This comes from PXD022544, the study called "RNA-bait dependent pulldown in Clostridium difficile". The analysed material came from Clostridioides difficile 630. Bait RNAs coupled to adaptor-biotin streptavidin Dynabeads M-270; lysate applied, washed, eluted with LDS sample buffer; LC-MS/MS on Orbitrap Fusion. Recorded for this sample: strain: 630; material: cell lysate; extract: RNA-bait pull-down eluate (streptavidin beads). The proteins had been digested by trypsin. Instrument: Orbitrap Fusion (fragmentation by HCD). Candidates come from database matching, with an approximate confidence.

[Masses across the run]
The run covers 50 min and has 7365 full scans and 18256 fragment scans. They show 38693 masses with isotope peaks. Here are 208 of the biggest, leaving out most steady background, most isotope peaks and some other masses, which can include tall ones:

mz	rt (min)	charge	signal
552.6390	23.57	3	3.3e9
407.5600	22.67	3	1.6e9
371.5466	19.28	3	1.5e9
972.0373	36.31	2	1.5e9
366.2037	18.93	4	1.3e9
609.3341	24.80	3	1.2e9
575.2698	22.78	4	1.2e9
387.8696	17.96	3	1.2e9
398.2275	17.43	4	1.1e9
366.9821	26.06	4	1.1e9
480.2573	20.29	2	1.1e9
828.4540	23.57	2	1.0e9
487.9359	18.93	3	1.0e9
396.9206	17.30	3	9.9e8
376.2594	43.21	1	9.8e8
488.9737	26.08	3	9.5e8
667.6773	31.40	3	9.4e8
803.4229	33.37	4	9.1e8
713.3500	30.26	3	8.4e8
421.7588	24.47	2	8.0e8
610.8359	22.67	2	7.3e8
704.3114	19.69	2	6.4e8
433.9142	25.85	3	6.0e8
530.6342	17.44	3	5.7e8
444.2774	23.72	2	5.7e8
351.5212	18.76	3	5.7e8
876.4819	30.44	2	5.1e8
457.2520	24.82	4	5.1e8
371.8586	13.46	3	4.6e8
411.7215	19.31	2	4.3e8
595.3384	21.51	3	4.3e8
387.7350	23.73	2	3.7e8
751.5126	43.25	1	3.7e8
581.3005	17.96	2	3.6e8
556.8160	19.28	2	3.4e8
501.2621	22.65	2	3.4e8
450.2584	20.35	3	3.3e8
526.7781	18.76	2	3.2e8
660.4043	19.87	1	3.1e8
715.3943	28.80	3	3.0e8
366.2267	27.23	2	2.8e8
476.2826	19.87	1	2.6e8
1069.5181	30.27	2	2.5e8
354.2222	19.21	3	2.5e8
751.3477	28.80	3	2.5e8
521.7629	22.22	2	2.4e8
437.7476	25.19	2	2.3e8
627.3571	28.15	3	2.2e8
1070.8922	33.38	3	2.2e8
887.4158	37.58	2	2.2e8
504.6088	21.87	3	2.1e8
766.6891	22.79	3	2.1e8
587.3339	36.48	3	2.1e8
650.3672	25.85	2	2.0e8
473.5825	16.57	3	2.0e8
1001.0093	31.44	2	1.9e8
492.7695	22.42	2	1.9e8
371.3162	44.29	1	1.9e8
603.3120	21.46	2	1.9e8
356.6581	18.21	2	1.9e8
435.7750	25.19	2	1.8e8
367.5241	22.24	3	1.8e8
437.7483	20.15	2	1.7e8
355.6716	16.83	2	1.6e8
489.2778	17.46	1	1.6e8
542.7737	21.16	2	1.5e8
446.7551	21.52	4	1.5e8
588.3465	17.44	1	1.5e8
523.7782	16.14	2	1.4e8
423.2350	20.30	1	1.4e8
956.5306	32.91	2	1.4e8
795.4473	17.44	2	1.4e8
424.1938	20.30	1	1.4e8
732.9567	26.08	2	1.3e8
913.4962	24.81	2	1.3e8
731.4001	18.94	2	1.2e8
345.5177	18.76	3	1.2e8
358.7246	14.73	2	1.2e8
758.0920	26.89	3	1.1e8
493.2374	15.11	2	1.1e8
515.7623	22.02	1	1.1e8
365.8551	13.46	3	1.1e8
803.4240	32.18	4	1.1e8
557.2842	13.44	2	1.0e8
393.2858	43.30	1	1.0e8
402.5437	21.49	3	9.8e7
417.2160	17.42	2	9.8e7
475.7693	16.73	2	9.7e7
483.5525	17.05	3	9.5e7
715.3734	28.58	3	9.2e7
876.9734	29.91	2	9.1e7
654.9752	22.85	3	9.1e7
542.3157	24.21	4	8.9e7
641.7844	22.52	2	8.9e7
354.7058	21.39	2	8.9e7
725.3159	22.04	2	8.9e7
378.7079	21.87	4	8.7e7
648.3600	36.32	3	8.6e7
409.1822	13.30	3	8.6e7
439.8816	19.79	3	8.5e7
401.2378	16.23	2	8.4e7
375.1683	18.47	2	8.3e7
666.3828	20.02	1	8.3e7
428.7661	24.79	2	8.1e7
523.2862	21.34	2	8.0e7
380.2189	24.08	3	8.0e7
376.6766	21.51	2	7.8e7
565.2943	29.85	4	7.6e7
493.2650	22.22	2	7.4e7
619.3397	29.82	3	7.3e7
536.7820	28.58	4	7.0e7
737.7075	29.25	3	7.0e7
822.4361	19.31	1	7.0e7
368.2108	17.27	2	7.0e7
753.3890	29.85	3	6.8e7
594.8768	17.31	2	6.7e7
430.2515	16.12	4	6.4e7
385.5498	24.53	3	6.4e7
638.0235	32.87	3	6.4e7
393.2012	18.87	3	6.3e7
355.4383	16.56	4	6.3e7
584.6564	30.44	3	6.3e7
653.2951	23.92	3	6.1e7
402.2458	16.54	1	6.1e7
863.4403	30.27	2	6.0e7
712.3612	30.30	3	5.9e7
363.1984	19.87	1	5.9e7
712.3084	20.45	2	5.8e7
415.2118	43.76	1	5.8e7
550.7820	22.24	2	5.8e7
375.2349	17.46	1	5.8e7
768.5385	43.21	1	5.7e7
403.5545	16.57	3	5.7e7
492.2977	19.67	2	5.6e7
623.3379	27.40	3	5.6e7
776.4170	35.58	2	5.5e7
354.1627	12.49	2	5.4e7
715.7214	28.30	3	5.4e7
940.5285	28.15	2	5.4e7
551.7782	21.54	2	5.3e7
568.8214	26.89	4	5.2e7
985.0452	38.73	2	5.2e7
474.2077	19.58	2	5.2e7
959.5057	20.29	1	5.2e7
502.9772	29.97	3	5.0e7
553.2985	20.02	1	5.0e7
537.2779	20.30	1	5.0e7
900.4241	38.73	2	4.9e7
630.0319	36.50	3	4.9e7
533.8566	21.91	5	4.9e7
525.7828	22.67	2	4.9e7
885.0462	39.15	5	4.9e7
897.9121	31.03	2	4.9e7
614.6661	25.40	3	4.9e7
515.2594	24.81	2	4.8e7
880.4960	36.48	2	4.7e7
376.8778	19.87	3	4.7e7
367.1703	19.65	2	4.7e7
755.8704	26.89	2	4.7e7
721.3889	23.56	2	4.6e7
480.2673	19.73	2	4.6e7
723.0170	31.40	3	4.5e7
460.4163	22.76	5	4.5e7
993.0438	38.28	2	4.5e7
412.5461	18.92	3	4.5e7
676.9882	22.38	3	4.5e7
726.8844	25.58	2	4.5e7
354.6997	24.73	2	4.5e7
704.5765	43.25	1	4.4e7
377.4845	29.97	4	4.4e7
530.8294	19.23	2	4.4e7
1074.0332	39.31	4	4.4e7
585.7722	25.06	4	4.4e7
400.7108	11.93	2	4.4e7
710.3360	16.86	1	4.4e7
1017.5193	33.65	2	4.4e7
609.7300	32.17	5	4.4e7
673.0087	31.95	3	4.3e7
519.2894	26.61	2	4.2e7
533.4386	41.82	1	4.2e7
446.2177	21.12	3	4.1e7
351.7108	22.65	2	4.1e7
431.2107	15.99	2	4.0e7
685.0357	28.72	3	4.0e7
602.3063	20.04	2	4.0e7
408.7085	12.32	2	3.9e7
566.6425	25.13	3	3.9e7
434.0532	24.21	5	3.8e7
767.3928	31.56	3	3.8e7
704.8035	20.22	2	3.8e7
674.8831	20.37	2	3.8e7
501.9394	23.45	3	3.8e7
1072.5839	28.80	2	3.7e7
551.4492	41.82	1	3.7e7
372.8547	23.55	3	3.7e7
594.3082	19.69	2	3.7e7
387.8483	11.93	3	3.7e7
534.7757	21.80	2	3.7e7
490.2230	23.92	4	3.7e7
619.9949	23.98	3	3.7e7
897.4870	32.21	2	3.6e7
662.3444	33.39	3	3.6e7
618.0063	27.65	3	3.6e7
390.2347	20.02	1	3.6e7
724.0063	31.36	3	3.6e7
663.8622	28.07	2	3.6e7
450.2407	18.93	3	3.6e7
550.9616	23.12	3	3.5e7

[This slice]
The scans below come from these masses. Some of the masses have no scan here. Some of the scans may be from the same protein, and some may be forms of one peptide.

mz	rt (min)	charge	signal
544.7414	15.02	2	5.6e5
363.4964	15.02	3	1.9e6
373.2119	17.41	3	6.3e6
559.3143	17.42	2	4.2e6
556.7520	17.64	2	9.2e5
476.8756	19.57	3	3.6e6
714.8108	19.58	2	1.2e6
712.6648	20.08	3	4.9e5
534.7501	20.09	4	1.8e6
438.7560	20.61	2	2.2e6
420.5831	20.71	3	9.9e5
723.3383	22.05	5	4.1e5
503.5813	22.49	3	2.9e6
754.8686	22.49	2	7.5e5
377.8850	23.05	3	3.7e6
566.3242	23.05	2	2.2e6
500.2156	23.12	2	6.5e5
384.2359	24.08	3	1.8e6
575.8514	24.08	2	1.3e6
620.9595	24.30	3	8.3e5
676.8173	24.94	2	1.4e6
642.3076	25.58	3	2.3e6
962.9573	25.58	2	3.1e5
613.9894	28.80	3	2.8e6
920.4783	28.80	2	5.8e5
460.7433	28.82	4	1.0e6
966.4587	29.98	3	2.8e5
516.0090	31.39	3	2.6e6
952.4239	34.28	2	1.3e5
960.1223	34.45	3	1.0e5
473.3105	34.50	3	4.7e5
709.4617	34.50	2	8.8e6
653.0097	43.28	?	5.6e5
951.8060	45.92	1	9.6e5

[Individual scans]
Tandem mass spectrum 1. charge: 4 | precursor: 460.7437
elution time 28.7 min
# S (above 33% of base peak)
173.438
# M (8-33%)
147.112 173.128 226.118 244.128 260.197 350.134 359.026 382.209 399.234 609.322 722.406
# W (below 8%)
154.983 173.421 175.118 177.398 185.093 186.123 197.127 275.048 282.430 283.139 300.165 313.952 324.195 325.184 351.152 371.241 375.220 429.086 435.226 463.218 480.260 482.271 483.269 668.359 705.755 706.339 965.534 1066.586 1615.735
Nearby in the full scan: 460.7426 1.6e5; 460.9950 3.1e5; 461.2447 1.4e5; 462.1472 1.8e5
Leading candidate: KGNVM[+15.9949]ETVDKIYADLK [almost certain]
Ions assigned: y1 (147.112), y2 (260.197), y3 (375.220), y5 (609.322), y6 (722.406), y8 (965.534), y8++ (483.269), b2 (186.123), b3 (300.165), b4 (399.234), b3-NH3 (283.139), b4-NH3 (382.209), b5-CH4SO (482.271), a4 (371.241), YAD internal (350.134), IYAD internal (463.218)

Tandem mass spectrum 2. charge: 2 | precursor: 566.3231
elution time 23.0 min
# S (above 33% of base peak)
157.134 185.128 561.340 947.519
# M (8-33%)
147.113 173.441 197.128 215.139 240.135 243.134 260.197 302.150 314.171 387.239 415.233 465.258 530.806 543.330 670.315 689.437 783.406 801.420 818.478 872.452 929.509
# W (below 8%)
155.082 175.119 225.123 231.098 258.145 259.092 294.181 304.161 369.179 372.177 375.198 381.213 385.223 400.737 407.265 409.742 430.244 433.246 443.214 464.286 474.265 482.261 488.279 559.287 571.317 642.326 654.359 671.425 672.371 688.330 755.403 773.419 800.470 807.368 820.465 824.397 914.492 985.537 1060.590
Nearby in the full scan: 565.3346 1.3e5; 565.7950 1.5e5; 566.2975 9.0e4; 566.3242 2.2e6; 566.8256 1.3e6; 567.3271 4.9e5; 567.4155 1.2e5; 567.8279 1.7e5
Leading candidate: ALEEKPGFIK [almost certain]
Ions assigned: y1 (147.113), y2 (260.197), y3 (407.265), y4 (464.286), y5 (561.340), y6 (689.437), y7 (818.478), y7++ (409.742), y8 (947.519), y8++ (474.265), y9++ (530.806), b2 (185.128), b3 (314.171), b4 (443.214), b8 (872.452), b9 (985.537), y7-H2O (800.470), y7-H2O++ (400.737), y8-H2O (929.509), y8-H2O++ (465.258), a2 (157.134), PG internal (155.082), LE-CO internal (215.139), LE-H2O internal (225.123), EE-CO internal (231.098), EK-H2O internal (240.135), LE internal (243.134), EK internal (258.145), EE internal (259.092), PGF internal (302.150), LEE internal (372.177), PGFI internal (415.233), KPGF internal (430.244)

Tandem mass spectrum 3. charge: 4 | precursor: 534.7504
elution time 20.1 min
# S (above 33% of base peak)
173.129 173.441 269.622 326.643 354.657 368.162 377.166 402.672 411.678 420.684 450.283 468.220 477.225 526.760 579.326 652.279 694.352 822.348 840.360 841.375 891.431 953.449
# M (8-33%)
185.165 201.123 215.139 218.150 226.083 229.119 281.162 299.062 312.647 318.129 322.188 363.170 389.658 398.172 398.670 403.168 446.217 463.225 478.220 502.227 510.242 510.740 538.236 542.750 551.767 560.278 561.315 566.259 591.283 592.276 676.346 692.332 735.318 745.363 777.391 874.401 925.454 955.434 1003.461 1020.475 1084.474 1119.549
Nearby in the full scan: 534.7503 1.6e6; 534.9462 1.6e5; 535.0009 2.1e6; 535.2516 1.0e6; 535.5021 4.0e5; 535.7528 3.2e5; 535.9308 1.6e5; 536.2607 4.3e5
Leading candidate: HREDNTSIVENM[+15.9949]DEFRK [almost certain]
Ions assigned: y3 (450.283), y4 (579.326), y5 (694.352), y7 (955.434), y7++ (478.220), y8 (1084.474), y9++ (592.276), y11++ (692.332), b4 (538.236), b4++ (269.622), b5 (652.279), b5++ (326.643), b6++ (377.166), b7 (840.360), b7++ (420.684), b8 (953.449), b8++ (477.225), b9++ (526.760), b10++ (591.283), y4-H2O (561.315), y4-H2O++ (281.162), y5-H2O (676.346), y6-CH4SO (777.391), y7-CH4SO (891.431), y7-CH4SO++ (446.217), y8-CH4SO (1020.475), y9-CH4SO (1119.549), y9-CH4SO++ (560.278), b5-NH3++ (318.129), b6-H2O (735.318), b6-H2O++ (368.162), b7-H2O (822.348), b7-H2O++ (411.678), b8-H2O++ (468.220), a4 (510.242), a8 (925.454), SI-CO internal (173.129), SI internal (201.123), VE internal (229.119)

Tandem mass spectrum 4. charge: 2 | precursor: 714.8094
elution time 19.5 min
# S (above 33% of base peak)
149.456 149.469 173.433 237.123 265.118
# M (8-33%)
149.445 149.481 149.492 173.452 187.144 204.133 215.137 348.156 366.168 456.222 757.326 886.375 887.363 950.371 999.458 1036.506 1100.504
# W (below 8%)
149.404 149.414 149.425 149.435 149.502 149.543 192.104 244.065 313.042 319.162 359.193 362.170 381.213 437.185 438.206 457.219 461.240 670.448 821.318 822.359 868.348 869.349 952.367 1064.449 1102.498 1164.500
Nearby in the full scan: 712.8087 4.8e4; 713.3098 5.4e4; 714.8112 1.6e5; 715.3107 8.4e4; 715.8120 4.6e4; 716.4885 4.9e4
Leading candidate: TYTIEAM[+15.9949]M[+15.9949]HDGK [almost certain]
Ions assigned: y2 (204.133), y3 (319.162), y4 (456.222), y7 (821.318), y8 (950.371), y10 (1164.500), b2 (265.118), b3 (366.168), y4-H2O (438.206), y7-CH4SO (757.326), y8-CH4SO (886.375), y9-CH4SO (999.458), y10-CH4SO (1100.504), b3-H2O (348.156), b4-H2O (461.240), a2 (237.123)

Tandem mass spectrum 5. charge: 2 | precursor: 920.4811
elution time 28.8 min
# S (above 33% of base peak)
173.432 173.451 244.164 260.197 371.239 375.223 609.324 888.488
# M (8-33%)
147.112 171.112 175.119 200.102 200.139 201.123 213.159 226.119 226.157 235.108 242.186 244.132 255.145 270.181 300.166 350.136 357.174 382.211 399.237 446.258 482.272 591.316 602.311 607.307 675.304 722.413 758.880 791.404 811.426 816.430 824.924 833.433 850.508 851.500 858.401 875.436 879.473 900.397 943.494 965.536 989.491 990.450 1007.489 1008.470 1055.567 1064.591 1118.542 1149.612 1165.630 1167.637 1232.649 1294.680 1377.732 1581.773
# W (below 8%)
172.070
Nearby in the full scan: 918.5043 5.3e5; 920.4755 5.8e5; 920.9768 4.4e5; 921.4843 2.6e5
Same neutral mass as scan 1, at another charge and at about the same time. Recurring here: scan 1's b3, b4, y1, y2, y3, y5, y6 and y8.
Leading candidate: KGNVM[+15.9949]ETVDKIYADLK [almost certain]
Ions assigned: y1 (147.112), y2 (260.197), y3 (375.223), y4 (446.258), y5 (609.324), y6 (722.413), y7 (850.508), y8 (965.536), y9 (1064.591), y10 (1165.630), y11 (1294.680), b3 (300.166), b4 (399.237), b6 (675.304), b8 (875.436), b9 (990.450), b10 (1118.542), y2-H2O (242.186), y5-H2O (591.316), b4-NH3 (382.211), b5-CH4SO (482.272), b8-CH4SO (811.426), b8-NH3 (858.401), b11-CH4SO (1167.637), b11-H2O++ (607.307), a4 (371.239), YAD internal (350.136)

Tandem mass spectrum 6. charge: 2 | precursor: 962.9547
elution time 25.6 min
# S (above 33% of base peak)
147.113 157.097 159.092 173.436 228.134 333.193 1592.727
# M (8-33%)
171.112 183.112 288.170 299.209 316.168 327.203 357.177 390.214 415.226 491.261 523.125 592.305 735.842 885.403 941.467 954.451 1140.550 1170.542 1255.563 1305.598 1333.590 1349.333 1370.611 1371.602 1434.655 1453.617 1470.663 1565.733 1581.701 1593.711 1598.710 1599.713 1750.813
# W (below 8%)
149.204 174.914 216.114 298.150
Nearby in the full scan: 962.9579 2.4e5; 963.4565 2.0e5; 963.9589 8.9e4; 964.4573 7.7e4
Leading candidate: GVAVEVDDRDNYTTGWK [almost certain]
Ions assigned: y1 (147.113), y2 (333.193), y3 (390.214), y4 (491.261), y5 (592.305), y9 (1140.550), y10 (1255.563), y11 (1370.611), y13 (1598.710), b2 (157.097), b3 (228.134), b4 (327.203), b9 (941.467), b11 (1170.542), b12 (1333.590), b13 (1434.655), b15 (1592.727), y2-NH3 (316.168), y13-NH3 (1581.701), y15-H2O (1750.813), a4 (299.209), precursor-NH3++ (954.451), VA internal (171.112), immonium W (159.092), y13 13C (1599.713)

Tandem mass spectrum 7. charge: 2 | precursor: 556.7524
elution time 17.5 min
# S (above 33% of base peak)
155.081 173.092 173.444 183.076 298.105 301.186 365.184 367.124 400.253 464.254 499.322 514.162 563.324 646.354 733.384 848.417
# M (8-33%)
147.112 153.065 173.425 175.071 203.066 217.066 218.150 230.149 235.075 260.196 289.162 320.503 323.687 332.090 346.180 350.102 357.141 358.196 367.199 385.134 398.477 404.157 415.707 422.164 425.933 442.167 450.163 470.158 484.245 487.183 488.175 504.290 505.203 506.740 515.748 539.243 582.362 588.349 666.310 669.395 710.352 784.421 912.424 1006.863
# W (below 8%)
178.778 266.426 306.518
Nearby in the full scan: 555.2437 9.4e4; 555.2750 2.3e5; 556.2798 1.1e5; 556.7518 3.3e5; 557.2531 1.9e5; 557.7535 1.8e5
Leading candidate: EADSM[+15.9949]VVM[+15.9949]AK [almost certain]
Ions assigned: y1 (147.112), y2 (218.150), y3 (365.184), y4 (464.254), y5 (563.324), y6 (710.352), y8 (912.424), y3-CH4SO (301.186), y4-CH4SO (400.253), y5-CH4SO (499.322), y8-CH4SO (848.417), b2-H2O (183.076), b3-H2O (298.105), b4-H2O (385.134), a2 (173.092), DSM[+15.9949]-H2O internal (332.090), M[+15.9949]VV internal (346.180), DSM[+15.9949] internal (350.102)

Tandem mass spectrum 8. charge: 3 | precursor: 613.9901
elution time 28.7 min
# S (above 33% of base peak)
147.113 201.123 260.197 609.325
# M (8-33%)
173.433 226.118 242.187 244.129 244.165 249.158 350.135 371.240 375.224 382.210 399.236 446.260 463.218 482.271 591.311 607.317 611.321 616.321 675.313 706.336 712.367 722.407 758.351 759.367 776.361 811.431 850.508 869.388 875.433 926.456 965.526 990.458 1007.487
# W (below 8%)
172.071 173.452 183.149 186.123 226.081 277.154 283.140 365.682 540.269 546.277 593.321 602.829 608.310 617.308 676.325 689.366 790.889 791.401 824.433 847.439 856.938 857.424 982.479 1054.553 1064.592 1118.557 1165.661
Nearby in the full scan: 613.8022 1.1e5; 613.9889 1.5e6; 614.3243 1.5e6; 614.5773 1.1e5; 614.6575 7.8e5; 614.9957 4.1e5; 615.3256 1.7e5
The same neutral mass as scan 5, at another charge and at about the same time. The peaks in common include that scan's y2, y3, y4, y5, y6, y7, y8 and y9.
Leading candidate: KGNVM[+15.9949]ETVDKIYADLK [almost certain]
Ions assigned: y1 (147.113), y2 (260.197), y3 (375.224), y4 (446.260), y5 (609.325), y6 (722.407), y7 (850.508), y8 (965.526), y9 (1064.592), y10 (1165.661), b2 (186.123), b4 (399.236), b5 (546.277), b6 (675.313), b7 (776.361), b8 (875.433), b9 (990.458), b10 (1118.557), b11++ (616.321), b14++ (790.889), b15++ (847.439), y2-H2O (242.187), y5-H2O (591.311), y12-H2O++ (712.367), b3-NH3 (283.140), b4-NH3 (382.210), b5-CH4SO (482.271), b7-H2O (758.351), b8-CH4SO (811.431), b8-H2O (857.424), b9-CH4SO (926.456), b10-CH4SO (1054.553), b11-H2O++ (607.317), a4 (371.240), precursor-NH3+++ (608.310), GN internal (172.071), TV internal (201.123), DK internal (244.129), IY-CO internal (249.158), IY internal (277.154), YAD internal (350.135), IYAD internal (463.218)

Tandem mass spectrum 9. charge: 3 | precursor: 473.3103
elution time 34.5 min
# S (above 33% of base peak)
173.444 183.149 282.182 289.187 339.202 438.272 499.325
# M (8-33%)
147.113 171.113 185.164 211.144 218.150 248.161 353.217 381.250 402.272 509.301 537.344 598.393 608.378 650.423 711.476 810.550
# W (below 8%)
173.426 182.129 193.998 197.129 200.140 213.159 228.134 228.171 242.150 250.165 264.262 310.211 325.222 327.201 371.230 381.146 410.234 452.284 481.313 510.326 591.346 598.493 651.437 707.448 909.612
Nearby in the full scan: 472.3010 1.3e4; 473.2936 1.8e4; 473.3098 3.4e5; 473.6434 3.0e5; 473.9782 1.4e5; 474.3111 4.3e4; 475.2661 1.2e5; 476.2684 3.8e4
Leading candidate: VAPIQVVIVPIAAK [almost certain]
Ions assigned: y1 (147.113), y2 (218.150), y3 (289.187), y4 (402.272), y5 (499.325), y5++ (250.165), y6 (598.393), y7 (711.476), y8 (810.550), y9 (909.612), b2 (171.113), b4 (381.250), b6 (608.378), b7 (707.448), y2-H2O (200.140), b6-NH3 (591.346), PI-CO internal (183.149), VI-CO internal (185.164), VP internal (197.129), PI internal (211.144), VI internal (213.159), QV internal (228.134), IQ internal (242.150), API internal (282.182), IVP internal (310.211), QVV internal (327.201), PIQ internal (339.202), PIAA internal (353.217), PIQV internal (438.272), PIQVV internal (537.344), PIQVVI internal (650.423)

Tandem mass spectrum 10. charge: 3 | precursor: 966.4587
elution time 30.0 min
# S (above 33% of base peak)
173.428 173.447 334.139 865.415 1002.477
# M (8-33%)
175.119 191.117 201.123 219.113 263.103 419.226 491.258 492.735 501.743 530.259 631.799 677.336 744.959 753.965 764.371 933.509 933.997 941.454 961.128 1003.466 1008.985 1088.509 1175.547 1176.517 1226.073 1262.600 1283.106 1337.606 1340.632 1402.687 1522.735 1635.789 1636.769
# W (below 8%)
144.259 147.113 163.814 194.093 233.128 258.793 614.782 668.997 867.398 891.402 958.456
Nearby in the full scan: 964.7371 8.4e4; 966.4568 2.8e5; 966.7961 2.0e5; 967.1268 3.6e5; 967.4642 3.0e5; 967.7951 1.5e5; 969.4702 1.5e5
Leading candidate: AFDITFADREGNLANPYHTSWGASTR [almost certain]
Ions assigned: y1 (175.119), y5 (491.258), y6 (677.336), y7 (764.371), y8 (865.415), y9 (1002.477), y9++ (501.743), y11 (1262.600), y11++ (631.799), y18++ (1008.985), y21++ (1175.547), y22++ (1226.073), b2 (219.113), b3 (334.139), b12 (1337.606), b15 (1635.789), y9-H2O++ (492.735), b5-H2O (530.259), a2 (191.117), FD internal (263.103)

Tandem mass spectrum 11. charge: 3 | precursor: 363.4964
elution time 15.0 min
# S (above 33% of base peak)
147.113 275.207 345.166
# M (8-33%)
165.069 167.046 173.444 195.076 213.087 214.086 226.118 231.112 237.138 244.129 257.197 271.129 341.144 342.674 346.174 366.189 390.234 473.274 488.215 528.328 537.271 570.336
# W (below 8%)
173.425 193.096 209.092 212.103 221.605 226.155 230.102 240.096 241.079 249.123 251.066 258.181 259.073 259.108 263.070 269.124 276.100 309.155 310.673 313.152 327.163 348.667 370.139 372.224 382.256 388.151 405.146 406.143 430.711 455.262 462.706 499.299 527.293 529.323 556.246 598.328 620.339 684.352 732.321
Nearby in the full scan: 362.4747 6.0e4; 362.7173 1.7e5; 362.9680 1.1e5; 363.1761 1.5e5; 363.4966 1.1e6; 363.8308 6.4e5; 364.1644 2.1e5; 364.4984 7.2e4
Leading candidate: M[+15.9949]QEFM[+15.9949]DKK [almost certain]
Ions assigned: y1 (147.113), y2 (275.207), y3 (390.234), y4 (537.271), y5++ (342.674), b2 (276.100), b3 (405.146), y2-H2O (257.197), y2-NH3 (258.181), y3-H2O (372.224), y4-CH4SO (473.274), y5-CH4SO (620.339), y5-CH4SO++ (310.673), y7-NH3++ (462.706), b2-CH4SO (212.103), b2-NH3 (259.073), b3-CH4SO (341.144), b4-CH4SO (488.215)

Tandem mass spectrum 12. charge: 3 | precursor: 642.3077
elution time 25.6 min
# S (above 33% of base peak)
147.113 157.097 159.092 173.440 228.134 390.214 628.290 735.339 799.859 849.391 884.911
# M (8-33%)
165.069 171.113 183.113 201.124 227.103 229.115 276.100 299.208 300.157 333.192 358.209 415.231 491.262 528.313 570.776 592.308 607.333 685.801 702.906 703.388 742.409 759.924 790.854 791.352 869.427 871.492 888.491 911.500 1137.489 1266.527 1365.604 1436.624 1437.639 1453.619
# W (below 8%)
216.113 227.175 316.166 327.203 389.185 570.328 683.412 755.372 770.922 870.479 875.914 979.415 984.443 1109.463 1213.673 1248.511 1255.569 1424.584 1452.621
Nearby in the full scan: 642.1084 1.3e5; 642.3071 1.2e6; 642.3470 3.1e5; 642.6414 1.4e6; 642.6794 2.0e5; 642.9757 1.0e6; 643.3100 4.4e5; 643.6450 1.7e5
Same neutral mass as scan 6, at another charge and at about the same time. The peaks in common include scan 6's b3, b4, y1, y2, y3, y4, y5 and y10.
Leading candidate: GVAVEVDDRDNYTTGWK [almost certain]
Ions assigned: y1 (147.113), y2 (333.192), y3 (390.214), y4 (491.262), y5 (592.308), y6 (755.372), y8 (984.443), y9++ (570.776), y10 (1255.569), y10++ (628.290), y11++ (685.801), y12++ (735.339), y13++ (799.859), y14++ (849.391), y15++ (884.911), b2 (157.097), b3 (228.134), b4 (327.203), y2-NH3 (316.166), y13-H2O++ (790.854), y13-NH3++ (791.352), y15-H2O++ (875.914), a4 (299.208), VA internal (171.113), AVE internal (300.157), immonium W (159.092)

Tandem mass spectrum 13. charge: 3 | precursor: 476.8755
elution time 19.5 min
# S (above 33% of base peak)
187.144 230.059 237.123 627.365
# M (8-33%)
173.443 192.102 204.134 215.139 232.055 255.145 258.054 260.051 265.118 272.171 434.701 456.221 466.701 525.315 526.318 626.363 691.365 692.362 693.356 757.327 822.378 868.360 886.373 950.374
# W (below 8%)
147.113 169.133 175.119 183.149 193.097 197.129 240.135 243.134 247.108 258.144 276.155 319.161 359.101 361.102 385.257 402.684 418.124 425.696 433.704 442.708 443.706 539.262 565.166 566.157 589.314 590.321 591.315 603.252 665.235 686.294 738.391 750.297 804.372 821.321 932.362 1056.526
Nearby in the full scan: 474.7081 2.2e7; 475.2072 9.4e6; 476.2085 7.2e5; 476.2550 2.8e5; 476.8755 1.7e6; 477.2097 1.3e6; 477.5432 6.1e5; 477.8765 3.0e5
The same neutral mass as scan 4, in a different charge state and at about the same time. The peaks in common include scan 4's b2, y2, y3, y4, y7 and y8.
Leading candidate: TYTIEAM[+15.9949]M[+15.9949]HDGK [almost certain]
Ions assigned: y1 (147.113), y2 (204.134), y3 (319.161), y4 (456.221), y5 (603.252), y6 (750.297), y7 (821.321), y8 (950.374), b2 (265.118), y6-CH4SO (686.294), y7-CH4SO (757.327), y8-CH4SO (886.373), y8-H2O (932.362), b2-H2O (247.108), a2 (237.123)

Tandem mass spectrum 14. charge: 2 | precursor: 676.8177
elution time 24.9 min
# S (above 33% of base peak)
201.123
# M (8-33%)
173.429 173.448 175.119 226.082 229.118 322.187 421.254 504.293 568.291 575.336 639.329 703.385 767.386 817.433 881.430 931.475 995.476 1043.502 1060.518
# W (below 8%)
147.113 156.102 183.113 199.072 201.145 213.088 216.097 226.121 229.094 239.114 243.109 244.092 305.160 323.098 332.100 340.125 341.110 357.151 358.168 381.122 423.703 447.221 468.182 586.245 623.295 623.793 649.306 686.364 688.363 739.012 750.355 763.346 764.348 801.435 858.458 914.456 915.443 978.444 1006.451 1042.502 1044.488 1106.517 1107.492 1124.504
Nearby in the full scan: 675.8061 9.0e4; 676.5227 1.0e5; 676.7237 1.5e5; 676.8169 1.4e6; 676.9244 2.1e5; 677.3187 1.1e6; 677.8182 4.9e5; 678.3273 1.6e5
Leading candidate: DIENNQAM[+15.9949]VFR [almost certain]
Ions assigned: y1 (175.119), y2 (322.187), y3 (421.254), y4 (568.291), y5 (639.329), y6 (767.386), y7 (881.430), y8 (995.476), y9 (1124.504), b2 (229.118), b5 (586.245), y2-NH3 (305.160), y4-CH4SO (504.293), y6-CH4SO (703.385), y6-NH3 (750.355), y7-CH4SO (817.433), y8-CH4SO (931.475), y8-NH3 (978.444), y9-CH4SO (1060.518), y9-NH3 (1107.492), a2 (201.123), EN-CO internal (216.097), EN-H2O internal (226.082), NN internal (229.094), NQ internal (243.109), EN internal (244.092), NNQ internal (357.151)

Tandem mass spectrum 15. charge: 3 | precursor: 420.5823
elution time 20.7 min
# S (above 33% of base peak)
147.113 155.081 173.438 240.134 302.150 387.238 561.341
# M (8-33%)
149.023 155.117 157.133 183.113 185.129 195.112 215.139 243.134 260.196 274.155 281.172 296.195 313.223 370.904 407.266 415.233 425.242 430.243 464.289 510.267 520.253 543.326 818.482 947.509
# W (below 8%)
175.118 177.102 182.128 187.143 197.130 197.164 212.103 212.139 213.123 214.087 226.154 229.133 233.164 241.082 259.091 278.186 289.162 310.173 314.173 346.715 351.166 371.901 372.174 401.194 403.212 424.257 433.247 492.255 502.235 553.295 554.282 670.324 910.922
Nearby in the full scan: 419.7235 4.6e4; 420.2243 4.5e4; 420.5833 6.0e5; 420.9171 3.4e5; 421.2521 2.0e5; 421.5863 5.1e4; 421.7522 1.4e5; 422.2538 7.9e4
Against scan 2, the neutral mass is about 128.09 Da heavier. Shared peaks include that scan's y1, y2, y3, y4, y5, y7 and y8. Moved by the same mass: scan 2's b2 to 313.223 (b3 here).
Leading candidate: KALEEKPGFIK [almost certain]
Ions assigned: y1 (147.113), y2 (260.196), y3 (407.266), y4 (464.289), y5 (561.341), y5++ (281.172), y7 (818.482), y8 (947.509), b3 (313.223), b2-H2O (182.128), b2-NH3 (183.113), b3-NH3 (296.195), b4-H2O (424.257), b4-NH3 (425.242), b4-NH3++ (213.123), b5-H2O (553.295), b5-NH3 (554.282), b9-NH3++ (492.255), PGF internal (302.150), ALE internal (314.173), LEE internal (372.174), PGFI internal (415.233), KPGF internal (430.243)

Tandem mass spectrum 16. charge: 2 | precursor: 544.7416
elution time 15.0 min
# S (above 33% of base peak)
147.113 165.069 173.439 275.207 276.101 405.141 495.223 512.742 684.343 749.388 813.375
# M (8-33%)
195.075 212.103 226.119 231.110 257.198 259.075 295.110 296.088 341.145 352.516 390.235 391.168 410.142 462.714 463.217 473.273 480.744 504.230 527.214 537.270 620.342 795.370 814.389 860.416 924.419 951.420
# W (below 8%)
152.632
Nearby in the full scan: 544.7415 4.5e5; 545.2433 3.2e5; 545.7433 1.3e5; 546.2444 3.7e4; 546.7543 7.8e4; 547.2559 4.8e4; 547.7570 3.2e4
Same neutral mass as scan 11, in a different charge state and at about the same time. Shared peaks include scan 11's b2, b3, y1, y2, y3 and y4.
Leading candidate: M[+15.9949]QEFM[+15.9949]DKK [almost certain]
Ions assigned: y1 (147.113), y2 (275.207), y3 (390.235), y4 (537.270), y5 (684.343), y6 (813.375), b2 (276.101), b3 (405.141), y2-H2O (257.198), y4-CH4SO (473.273), y5-CH4SO (620.342), y6-CH4SO (749.388), y6-H2O (795.370), y7-NH3 (924.419), y7-NH3++ (462.714), b2-CH4SO (212.103), b2-NH3 (259.075), b3-CH4SO (341.145), precursor-CH4SO++ (512.742), M[+15.9949]DK internal (391.168), FM[+15.9949]D internal (410.142)

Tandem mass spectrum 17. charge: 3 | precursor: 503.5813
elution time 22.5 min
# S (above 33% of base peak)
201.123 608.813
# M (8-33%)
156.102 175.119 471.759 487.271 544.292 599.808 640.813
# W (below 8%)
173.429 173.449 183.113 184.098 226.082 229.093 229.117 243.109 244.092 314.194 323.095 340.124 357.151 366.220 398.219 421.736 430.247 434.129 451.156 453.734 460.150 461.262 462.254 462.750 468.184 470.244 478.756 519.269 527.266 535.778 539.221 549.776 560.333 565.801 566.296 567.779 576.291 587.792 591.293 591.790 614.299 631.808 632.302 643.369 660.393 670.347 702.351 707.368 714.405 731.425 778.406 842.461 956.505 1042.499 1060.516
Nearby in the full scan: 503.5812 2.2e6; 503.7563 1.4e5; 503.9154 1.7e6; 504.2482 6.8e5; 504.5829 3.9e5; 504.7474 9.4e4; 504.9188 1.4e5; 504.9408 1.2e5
Leading candidate: DIENNQAM[+15.9949]VFRR [almost certain]
Ions assigned: y1 (175.119), y6++ (398.219), y8++ (519.269), y9++ (576.291), y10++ (640.813), b2 (229.117), y2-NH3 (314.194), y3-NH3 (461.262), y4-NH3 (560.333), y5-CH4SO (660.393), y5-NH3 (707.368), y6-NH3 (778.406), y6-CH4SO++ (366.220), y7-NH3++ (453.734), y8-CH4SO++ (487.271), y9-CH4SO++ (544.292), y9-NH3++ (567.779), y10-CH4SO++ (608.813), y10-H2O++ (631.808), y10-NH3++ (632.302), a2 (201.123), EN-H2O internal (226.082), NN internal (229.093), NQ internal (243.109), EN internal (244.092), NNQ internal (357.151)

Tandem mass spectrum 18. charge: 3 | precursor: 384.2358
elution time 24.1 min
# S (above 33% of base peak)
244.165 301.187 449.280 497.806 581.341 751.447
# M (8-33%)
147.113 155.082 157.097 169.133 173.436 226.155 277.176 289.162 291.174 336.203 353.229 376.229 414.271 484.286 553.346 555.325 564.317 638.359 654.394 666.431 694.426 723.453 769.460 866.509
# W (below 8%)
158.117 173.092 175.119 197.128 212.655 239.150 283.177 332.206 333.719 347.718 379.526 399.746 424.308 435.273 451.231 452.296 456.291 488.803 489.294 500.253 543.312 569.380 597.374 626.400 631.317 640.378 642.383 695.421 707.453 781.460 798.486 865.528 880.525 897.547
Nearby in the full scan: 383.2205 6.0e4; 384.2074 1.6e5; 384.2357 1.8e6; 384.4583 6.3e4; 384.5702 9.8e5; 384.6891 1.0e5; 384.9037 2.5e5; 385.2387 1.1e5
Leading candidate: GVPVRVEIGPK [almost certain]
Ions assigned: y1 (147.113), y2 (244.165), y3 (301.187), y4 (414.271), y5 (543.312), y6 (642.383), y7 (798.486), y7++ (399.746), y8 (897.547), y8++ (449.280), y9++ (497.806), y9+++ (332.206), b2 (157.097), y3-H2O (283.177), y7-NH3 (781.460), y8-NH3 (880.525), y9-H2O++ (488.803), y9-NH3++ (489.294), a3 (226.155), PVR internal (353.229), VPVR internal (452.296), VRVE internal (484.286), PVRVE internal (581.341), PVRVEI internal (694.426)

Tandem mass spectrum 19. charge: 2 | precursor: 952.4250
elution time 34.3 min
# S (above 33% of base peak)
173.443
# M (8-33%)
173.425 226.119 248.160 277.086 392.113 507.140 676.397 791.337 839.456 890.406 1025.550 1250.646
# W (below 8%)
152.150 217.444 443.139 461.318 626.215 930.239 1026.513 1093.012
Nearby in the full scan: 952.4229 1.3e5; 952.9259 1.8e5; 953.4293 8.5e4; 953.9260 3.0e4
Leading candidate: M[+15.9949]EDDFPQWYTDVITK [almost certain]
Ions assigned: y2 (248.160), y6 (676.397), y7 (839.456), y10 (1250.646), b2 (277.086), b3 (392.113), b4 (507.140), b4-CH4SO (443.139), PQWYTD internal (791.337)

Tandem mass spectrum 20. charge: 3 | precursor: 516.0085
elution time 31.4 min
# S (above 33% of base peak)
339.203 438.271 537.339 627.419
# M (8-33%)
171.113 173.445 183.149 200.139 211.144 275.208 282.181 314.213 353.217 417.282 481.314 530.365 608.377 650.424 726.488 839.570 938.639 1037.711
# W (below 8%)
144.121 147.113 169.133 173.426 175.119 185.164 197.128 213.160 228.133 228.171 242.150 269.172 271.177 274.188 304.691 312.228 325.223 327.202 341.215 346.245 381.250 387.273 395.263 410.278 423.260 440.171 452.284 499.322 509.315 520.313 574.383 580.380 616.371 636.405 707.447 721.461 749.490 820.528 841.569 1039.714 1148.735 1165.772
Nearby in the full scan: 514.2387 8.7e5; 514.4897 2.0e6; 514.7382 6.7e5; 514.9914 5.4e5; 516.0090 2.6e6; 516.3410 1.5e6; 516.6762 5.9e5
Relative to scan 9, the neutral mass is about 128.09 Da heavier. Shared peaks include that scan's b2, b4, b6, b7 and y1. Shifted by that mass, divided by the ion's charge: scan 9's y2 to 346.245 (y3 here), y3 to 417.282 (y4 here), y4 to 530.365 (y5 here), y5 to 627.419 (y6 here), y5++ to 314.213 (y6++ here).
Leading candidate: VAPIQVVIVPIAAKK [almost certain]
Ions assigned: y1 (147.113), y2 (275.208), y3 (346.245), y4 (417.282), y5 (530.365), y6 (627.419), y6++ (314.213), y7 (726.488), y8 (839.570), y9 (938.639), y10 (1037.711), y11 (1165.772), b2 (171.113), b4 (381.250), b6 (608.377), b7 (707.447), b8 (820.528), y11-NH3 (1148.735), a6 (580.380), VP-CO internal (169.133), PI-CO internal (183.149), VI-CO internal (185.164), VP internal (197.128), AK internal (200.139), PI internal (211.144), VI internal (213.160), QV internal (228.133), IQ internal (242.150), AAK internal (271.177), API internal (282.181), VVI internal (312.228), QVV internal (327.202), PIQ internal (339.203), PIAA internal (353.217), PIQV internal (438.271), PIAAK internal (481.314), PIQVV internal (537.339), PIQVVI internal (650.424)

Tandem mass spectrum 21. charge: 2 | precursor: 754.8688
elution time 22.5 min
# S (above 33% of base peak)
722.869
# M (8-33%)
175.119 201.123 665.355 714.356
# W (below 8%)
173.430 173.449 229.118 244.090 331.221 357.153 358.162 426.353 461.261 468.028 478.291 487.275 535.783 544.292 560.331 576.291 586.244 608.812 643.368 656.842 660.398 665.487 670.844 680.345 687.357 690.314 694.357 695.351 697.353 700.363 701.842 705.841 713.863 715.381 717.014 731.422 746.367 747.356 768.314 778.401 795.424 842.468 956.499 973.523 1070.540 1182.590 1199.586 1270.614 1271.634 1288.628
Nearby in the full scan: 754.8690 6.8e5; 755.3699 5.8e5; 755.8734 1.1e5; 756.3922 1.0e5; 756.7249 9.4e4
Same neutral mass as scan 17, at another charge and at about the same time. The peaks in common include scan 17's b2, y1 and y9++.
Leading candidate: DIENNQAM[+15.9949]VFRR [almost certain]
Ions assigned: y1 (175.119), y2 (331.221), y3 (478.291), y6 (795.424), y9++ (576.291), y11++ (697.353), b2 (229.118), b3 (358.162), b5 (586.244), y3-NH3 (461.261), y4-NH3 (560.331), y5-CH4SO (660.398), y6-NH3 (778.401), y9-CH4SO++ (544.292), y11-CH4SO++ (665.355), b7-NH3 (768.314), b11-CH4SO (1270.614), a2 (201.123), precursor-CH4SO++ (722.869), precursor-NH3++ (746.367), NNQ internal (357.153)

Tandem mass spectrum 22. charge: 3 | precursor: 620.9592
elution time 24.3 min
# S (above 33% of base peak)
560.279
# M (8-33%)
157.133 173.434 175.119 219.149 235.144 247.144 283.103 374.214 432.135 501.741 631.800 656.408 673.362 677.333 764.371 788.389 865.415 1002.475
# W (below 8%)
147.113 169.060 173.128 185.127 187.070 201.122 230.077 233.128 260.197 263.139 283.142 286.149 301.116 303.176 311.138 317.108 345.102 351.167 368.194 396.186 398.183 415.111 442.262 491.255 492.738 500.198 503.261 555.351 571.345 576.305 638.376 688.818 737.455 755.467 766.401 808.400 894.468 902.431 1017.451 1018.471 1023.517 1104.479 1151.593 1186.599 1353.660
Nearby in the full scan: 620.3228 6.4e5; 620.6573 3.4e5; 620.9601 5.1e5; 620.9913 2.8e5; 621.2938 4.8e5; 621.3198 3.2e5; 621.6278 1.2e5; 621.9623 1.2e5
Against scan 10, this peptide measures about 1036.50 Da lighter. Recurring here: scan 10's y1, y5, y6, y7, y8, y9, y9++ and y11++. Shifted by that mass: scan 10's b12 to 301.116 (b3 here).
Leading candidate: EGNLANPYHTSWGASTR [almost certain]
Ions assigned: y1 (175.119), y5 (491.255), y6 (677.333), y7 (764.371), y8 (865.415), y9 (1002.475), y9++ (501.741), y11++ (631.800), y12++ (688.818), b2 (187.070), b3 (301.116), y9-H2O++ (492.738), b2-H2O (169.060), b3-H2O (283.103), b4-H2O (396.186), ANP internal (283.142), PYH internal (398.183)

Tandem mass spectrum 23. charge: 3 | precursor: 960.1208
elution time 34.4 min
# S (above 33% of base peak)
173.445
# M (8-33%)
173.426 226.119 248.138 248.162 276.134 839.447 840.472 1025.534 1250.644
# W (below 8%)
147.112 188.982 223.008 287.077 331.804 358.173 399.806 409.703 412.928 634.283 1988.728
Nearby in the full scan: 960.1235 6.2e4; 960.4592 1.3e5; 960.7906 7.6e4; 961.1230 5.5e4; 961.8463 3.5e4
Against scan 19, the neutral mass is about 974.51 Da heavier. The peaks in common include scan 19's y2, y7 and y10.
Leading candidate: QFVEEITKM[+15.9949]EDDFPQWYTDVITK [highly likely]
Ions assigned: y1 (147.112), y2 (248.162), y7 (839.447), y8 (1025.534), y10 (1250.644), b2 (276.134), b3-NH3 (358.173), a2 (248.138)

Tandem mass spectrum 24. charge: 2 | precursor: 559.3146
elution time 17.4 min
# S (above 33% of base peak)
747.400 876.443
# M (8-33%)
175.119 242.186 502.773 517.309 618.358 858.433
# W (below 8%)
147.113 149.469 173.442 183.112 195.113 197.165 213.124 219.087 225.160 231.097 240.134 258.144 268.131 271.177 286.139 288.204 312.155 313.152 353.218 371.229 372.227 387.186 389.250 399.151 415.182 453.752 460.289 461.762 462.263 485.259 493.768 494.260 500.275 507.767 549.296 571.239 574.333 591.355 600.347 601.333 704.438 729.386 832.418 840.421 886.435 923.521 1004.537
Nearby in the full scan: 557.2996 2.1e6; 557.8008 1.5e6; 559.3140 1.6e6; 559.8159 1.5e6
Leading candidate: IKEETGATIR [almost certain]
Ions assigned: y1 (175.119), y2 (288.204), y3 (389.250), y4 (460.289), y5 (517.309), y6 (618.358), y7 (747.400), y8 (876.443), y9 (1004.537), y9++ (502.773), b2 (242.186), b3 (371.229), b4 (500.275), y2-NH3 (271.177), y3-NH3 (372.227), y6-H2O (600.347), y6-NH3 (601.333), y8-H2O (858.433), y9-H2O++ (493.768), y9-NH3++ (494.260), b2-NH3 (225.160), b3-H2O (353.218), ET internal (231.097), KE-H2O internal (240.134), KE internal (258.144), KEE internal (387.186)

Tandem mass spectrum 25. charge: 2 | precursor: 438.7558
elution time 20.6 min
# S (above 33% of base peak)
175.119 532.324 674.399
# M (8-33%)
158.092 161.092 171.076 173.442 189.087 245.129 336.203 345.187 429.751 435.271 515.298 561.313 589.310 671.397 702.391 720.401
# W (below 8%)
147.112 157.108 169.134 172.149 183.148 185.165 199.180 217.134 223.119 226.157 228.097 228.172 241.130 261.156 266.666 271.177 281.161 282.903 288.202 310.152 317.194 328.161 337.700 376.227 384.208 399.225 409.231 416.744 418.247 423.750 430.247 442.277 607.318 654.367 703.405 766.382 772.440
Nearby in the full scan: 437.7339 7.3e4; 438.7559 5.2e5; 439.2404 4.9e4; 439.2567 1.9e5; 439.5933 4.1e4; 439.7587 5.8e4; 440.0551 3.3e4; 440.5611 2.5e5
Leading candidate: STRPFLR [almost certain]
Ions assigned: y1 (175.119), y2 (288.202), y3 (435.271), y4 (532.324), y4++ (266.666), b2 (189.087), b3 (345.187), b5 (589.310), b6 (702.391), y1-H2O (157.108), y1-NH3 (158.092), y2-NH3 (271.177), y3-NH3 (418.247), y4-NH3 (515.298), y5-NH3 (671.397), y5-NH3++ (336.203), y6-NH3 (772.440), b2-H2O (171.076), b3-NH3 (328.161), a2 (161.092), a3 (317.194), a5 (561.313), a6 (674.399), precursor-H2O++ (429.751), PF-CO internal (217.134), PF internal (245.129)

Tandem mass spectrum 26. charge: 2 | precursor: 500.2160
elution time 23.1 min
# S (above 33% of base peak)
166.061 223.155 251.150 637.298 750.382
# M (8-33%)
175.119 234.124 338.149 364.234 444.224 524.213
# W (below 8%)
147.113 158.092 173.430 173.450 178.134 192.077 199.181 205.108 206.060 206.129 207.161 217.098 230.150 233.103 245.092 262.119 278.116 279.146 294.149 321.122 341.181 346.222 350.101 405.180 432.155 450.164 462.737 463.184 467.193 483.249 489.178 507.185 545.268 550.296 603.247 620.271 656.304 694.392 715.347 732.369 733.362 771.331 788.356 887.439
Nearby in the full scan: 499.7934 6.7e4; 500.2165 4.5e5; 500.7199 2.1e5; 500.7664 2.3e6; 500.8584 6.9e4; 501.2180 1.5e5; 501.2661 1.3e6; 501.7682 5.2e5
Leading candidate: FNEWEM[+15.9949]K [highly likely]
Ions assigned: y1 (147.113), y2 (294.149), b2 (262.119), y2-CH4SO (230.150), y3-H2O (405.180), y4-CH4SO (545.268), y6-CH4SO (788.356), b2-NH3 (245.092), a2 (234.124)

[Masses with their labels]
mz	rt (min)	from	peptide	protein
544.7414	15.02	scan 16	M[+15.9949]QEFM[+15.9949]DKK	proS2
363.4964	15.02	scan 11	M[+15.9949]QEFM[+15.9949]DKK	proS2
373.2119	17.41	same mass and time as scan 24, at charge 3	IKEETGATIR	proS2
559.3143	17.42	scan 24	IKEETGATIR	proS2
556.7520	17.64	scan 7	EADSM[+15.9949]VVM[+15.9949]AK	proS2
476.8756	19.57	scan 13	TYTIEAM[+15.9949]M[+15.9949]HDGK	proS2
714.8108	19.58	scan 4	TYTIEAM[+15.9949]M[+15.9949]HDGK	proS2
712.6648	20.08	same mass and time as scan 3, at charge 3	HREDNTSIVENM[+15.9949]DEFRK	proS2
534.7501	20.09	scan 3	HREDNTSIVENM[+15.9949]DEFRK	proS2
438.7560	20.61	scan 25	STRPFLR	proS2
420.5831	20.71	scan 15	KALEEKPGFIK	proS2
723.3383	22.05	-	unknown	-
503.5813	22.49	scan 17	DIENNQAM[+15.9949]VFRR	proS2
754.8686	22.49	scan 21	DIENNQAM[+15.9949]VFRR	proS2
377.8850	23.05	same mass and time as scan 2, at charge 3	ALEEKPGFIK	proS2
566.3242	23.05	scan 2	ALEEKPGFIK	proS2
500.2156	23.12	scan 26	FNEWEM[+15.9949]K	proS2
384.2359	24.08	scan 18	GVPVRVEIGPK	proS2
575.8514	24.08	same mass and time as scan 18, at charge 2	GVPVRVEIGPK	proS2
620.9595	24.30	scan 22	EGNLANPYHTSWGASTR	proS2
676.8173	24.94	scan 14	DIENNQAM[+15.9949]VFR	proS2
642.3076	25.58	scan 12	GVAVEVDDRDNYTTGWK	proS2
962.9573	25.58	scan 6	GVAVEVDDRDNYTTGWK	proS2
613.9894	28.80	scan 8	KGNVM[+15.9949]ETVDKIYADLK	proS2
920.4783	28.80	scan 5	KGNVM[+15.9949]ETVDKIYADLK	proS2
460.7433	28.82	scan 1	KGNVM[+15.9949]ETVDKIYADLK	proS2
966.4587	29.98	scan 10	AFDITFADREGNLANPYHTSWGASTR	proS2
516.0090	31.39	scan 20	VAPIQVVIVPIAAKK	proS2
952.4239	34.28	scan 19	M[+15.9949]EDDFPQWYTDVITK	proS2
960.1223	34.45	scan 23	QFVEEITKM[+15.9949]EDDFPQWYTDVITK	proS2
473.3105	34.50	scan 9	VAPIQVVIVPIAAK	proS2
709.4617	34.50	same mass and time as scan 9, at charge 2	VAPIQVVIVPIAAK	proS2
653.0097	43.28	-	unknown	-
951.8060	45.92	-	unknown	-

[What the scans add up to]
- Scans 1, 2, 3, 4, 5, 6, 7, 8, 9, 10, 11, 12, 13, 14, 15, 16, 17, 18, 19, 20, 21, 22, 23, 24, 25 and 26: 20 peptides of Proline--tRNA ligase 2 (proS2, Q18CD7). These scans cover residues 7-29, 55-62, 151-157, 216-227, 244-269, 290-319, 322-368, 403-429, 442-451 and 470-479 of its 481 residues.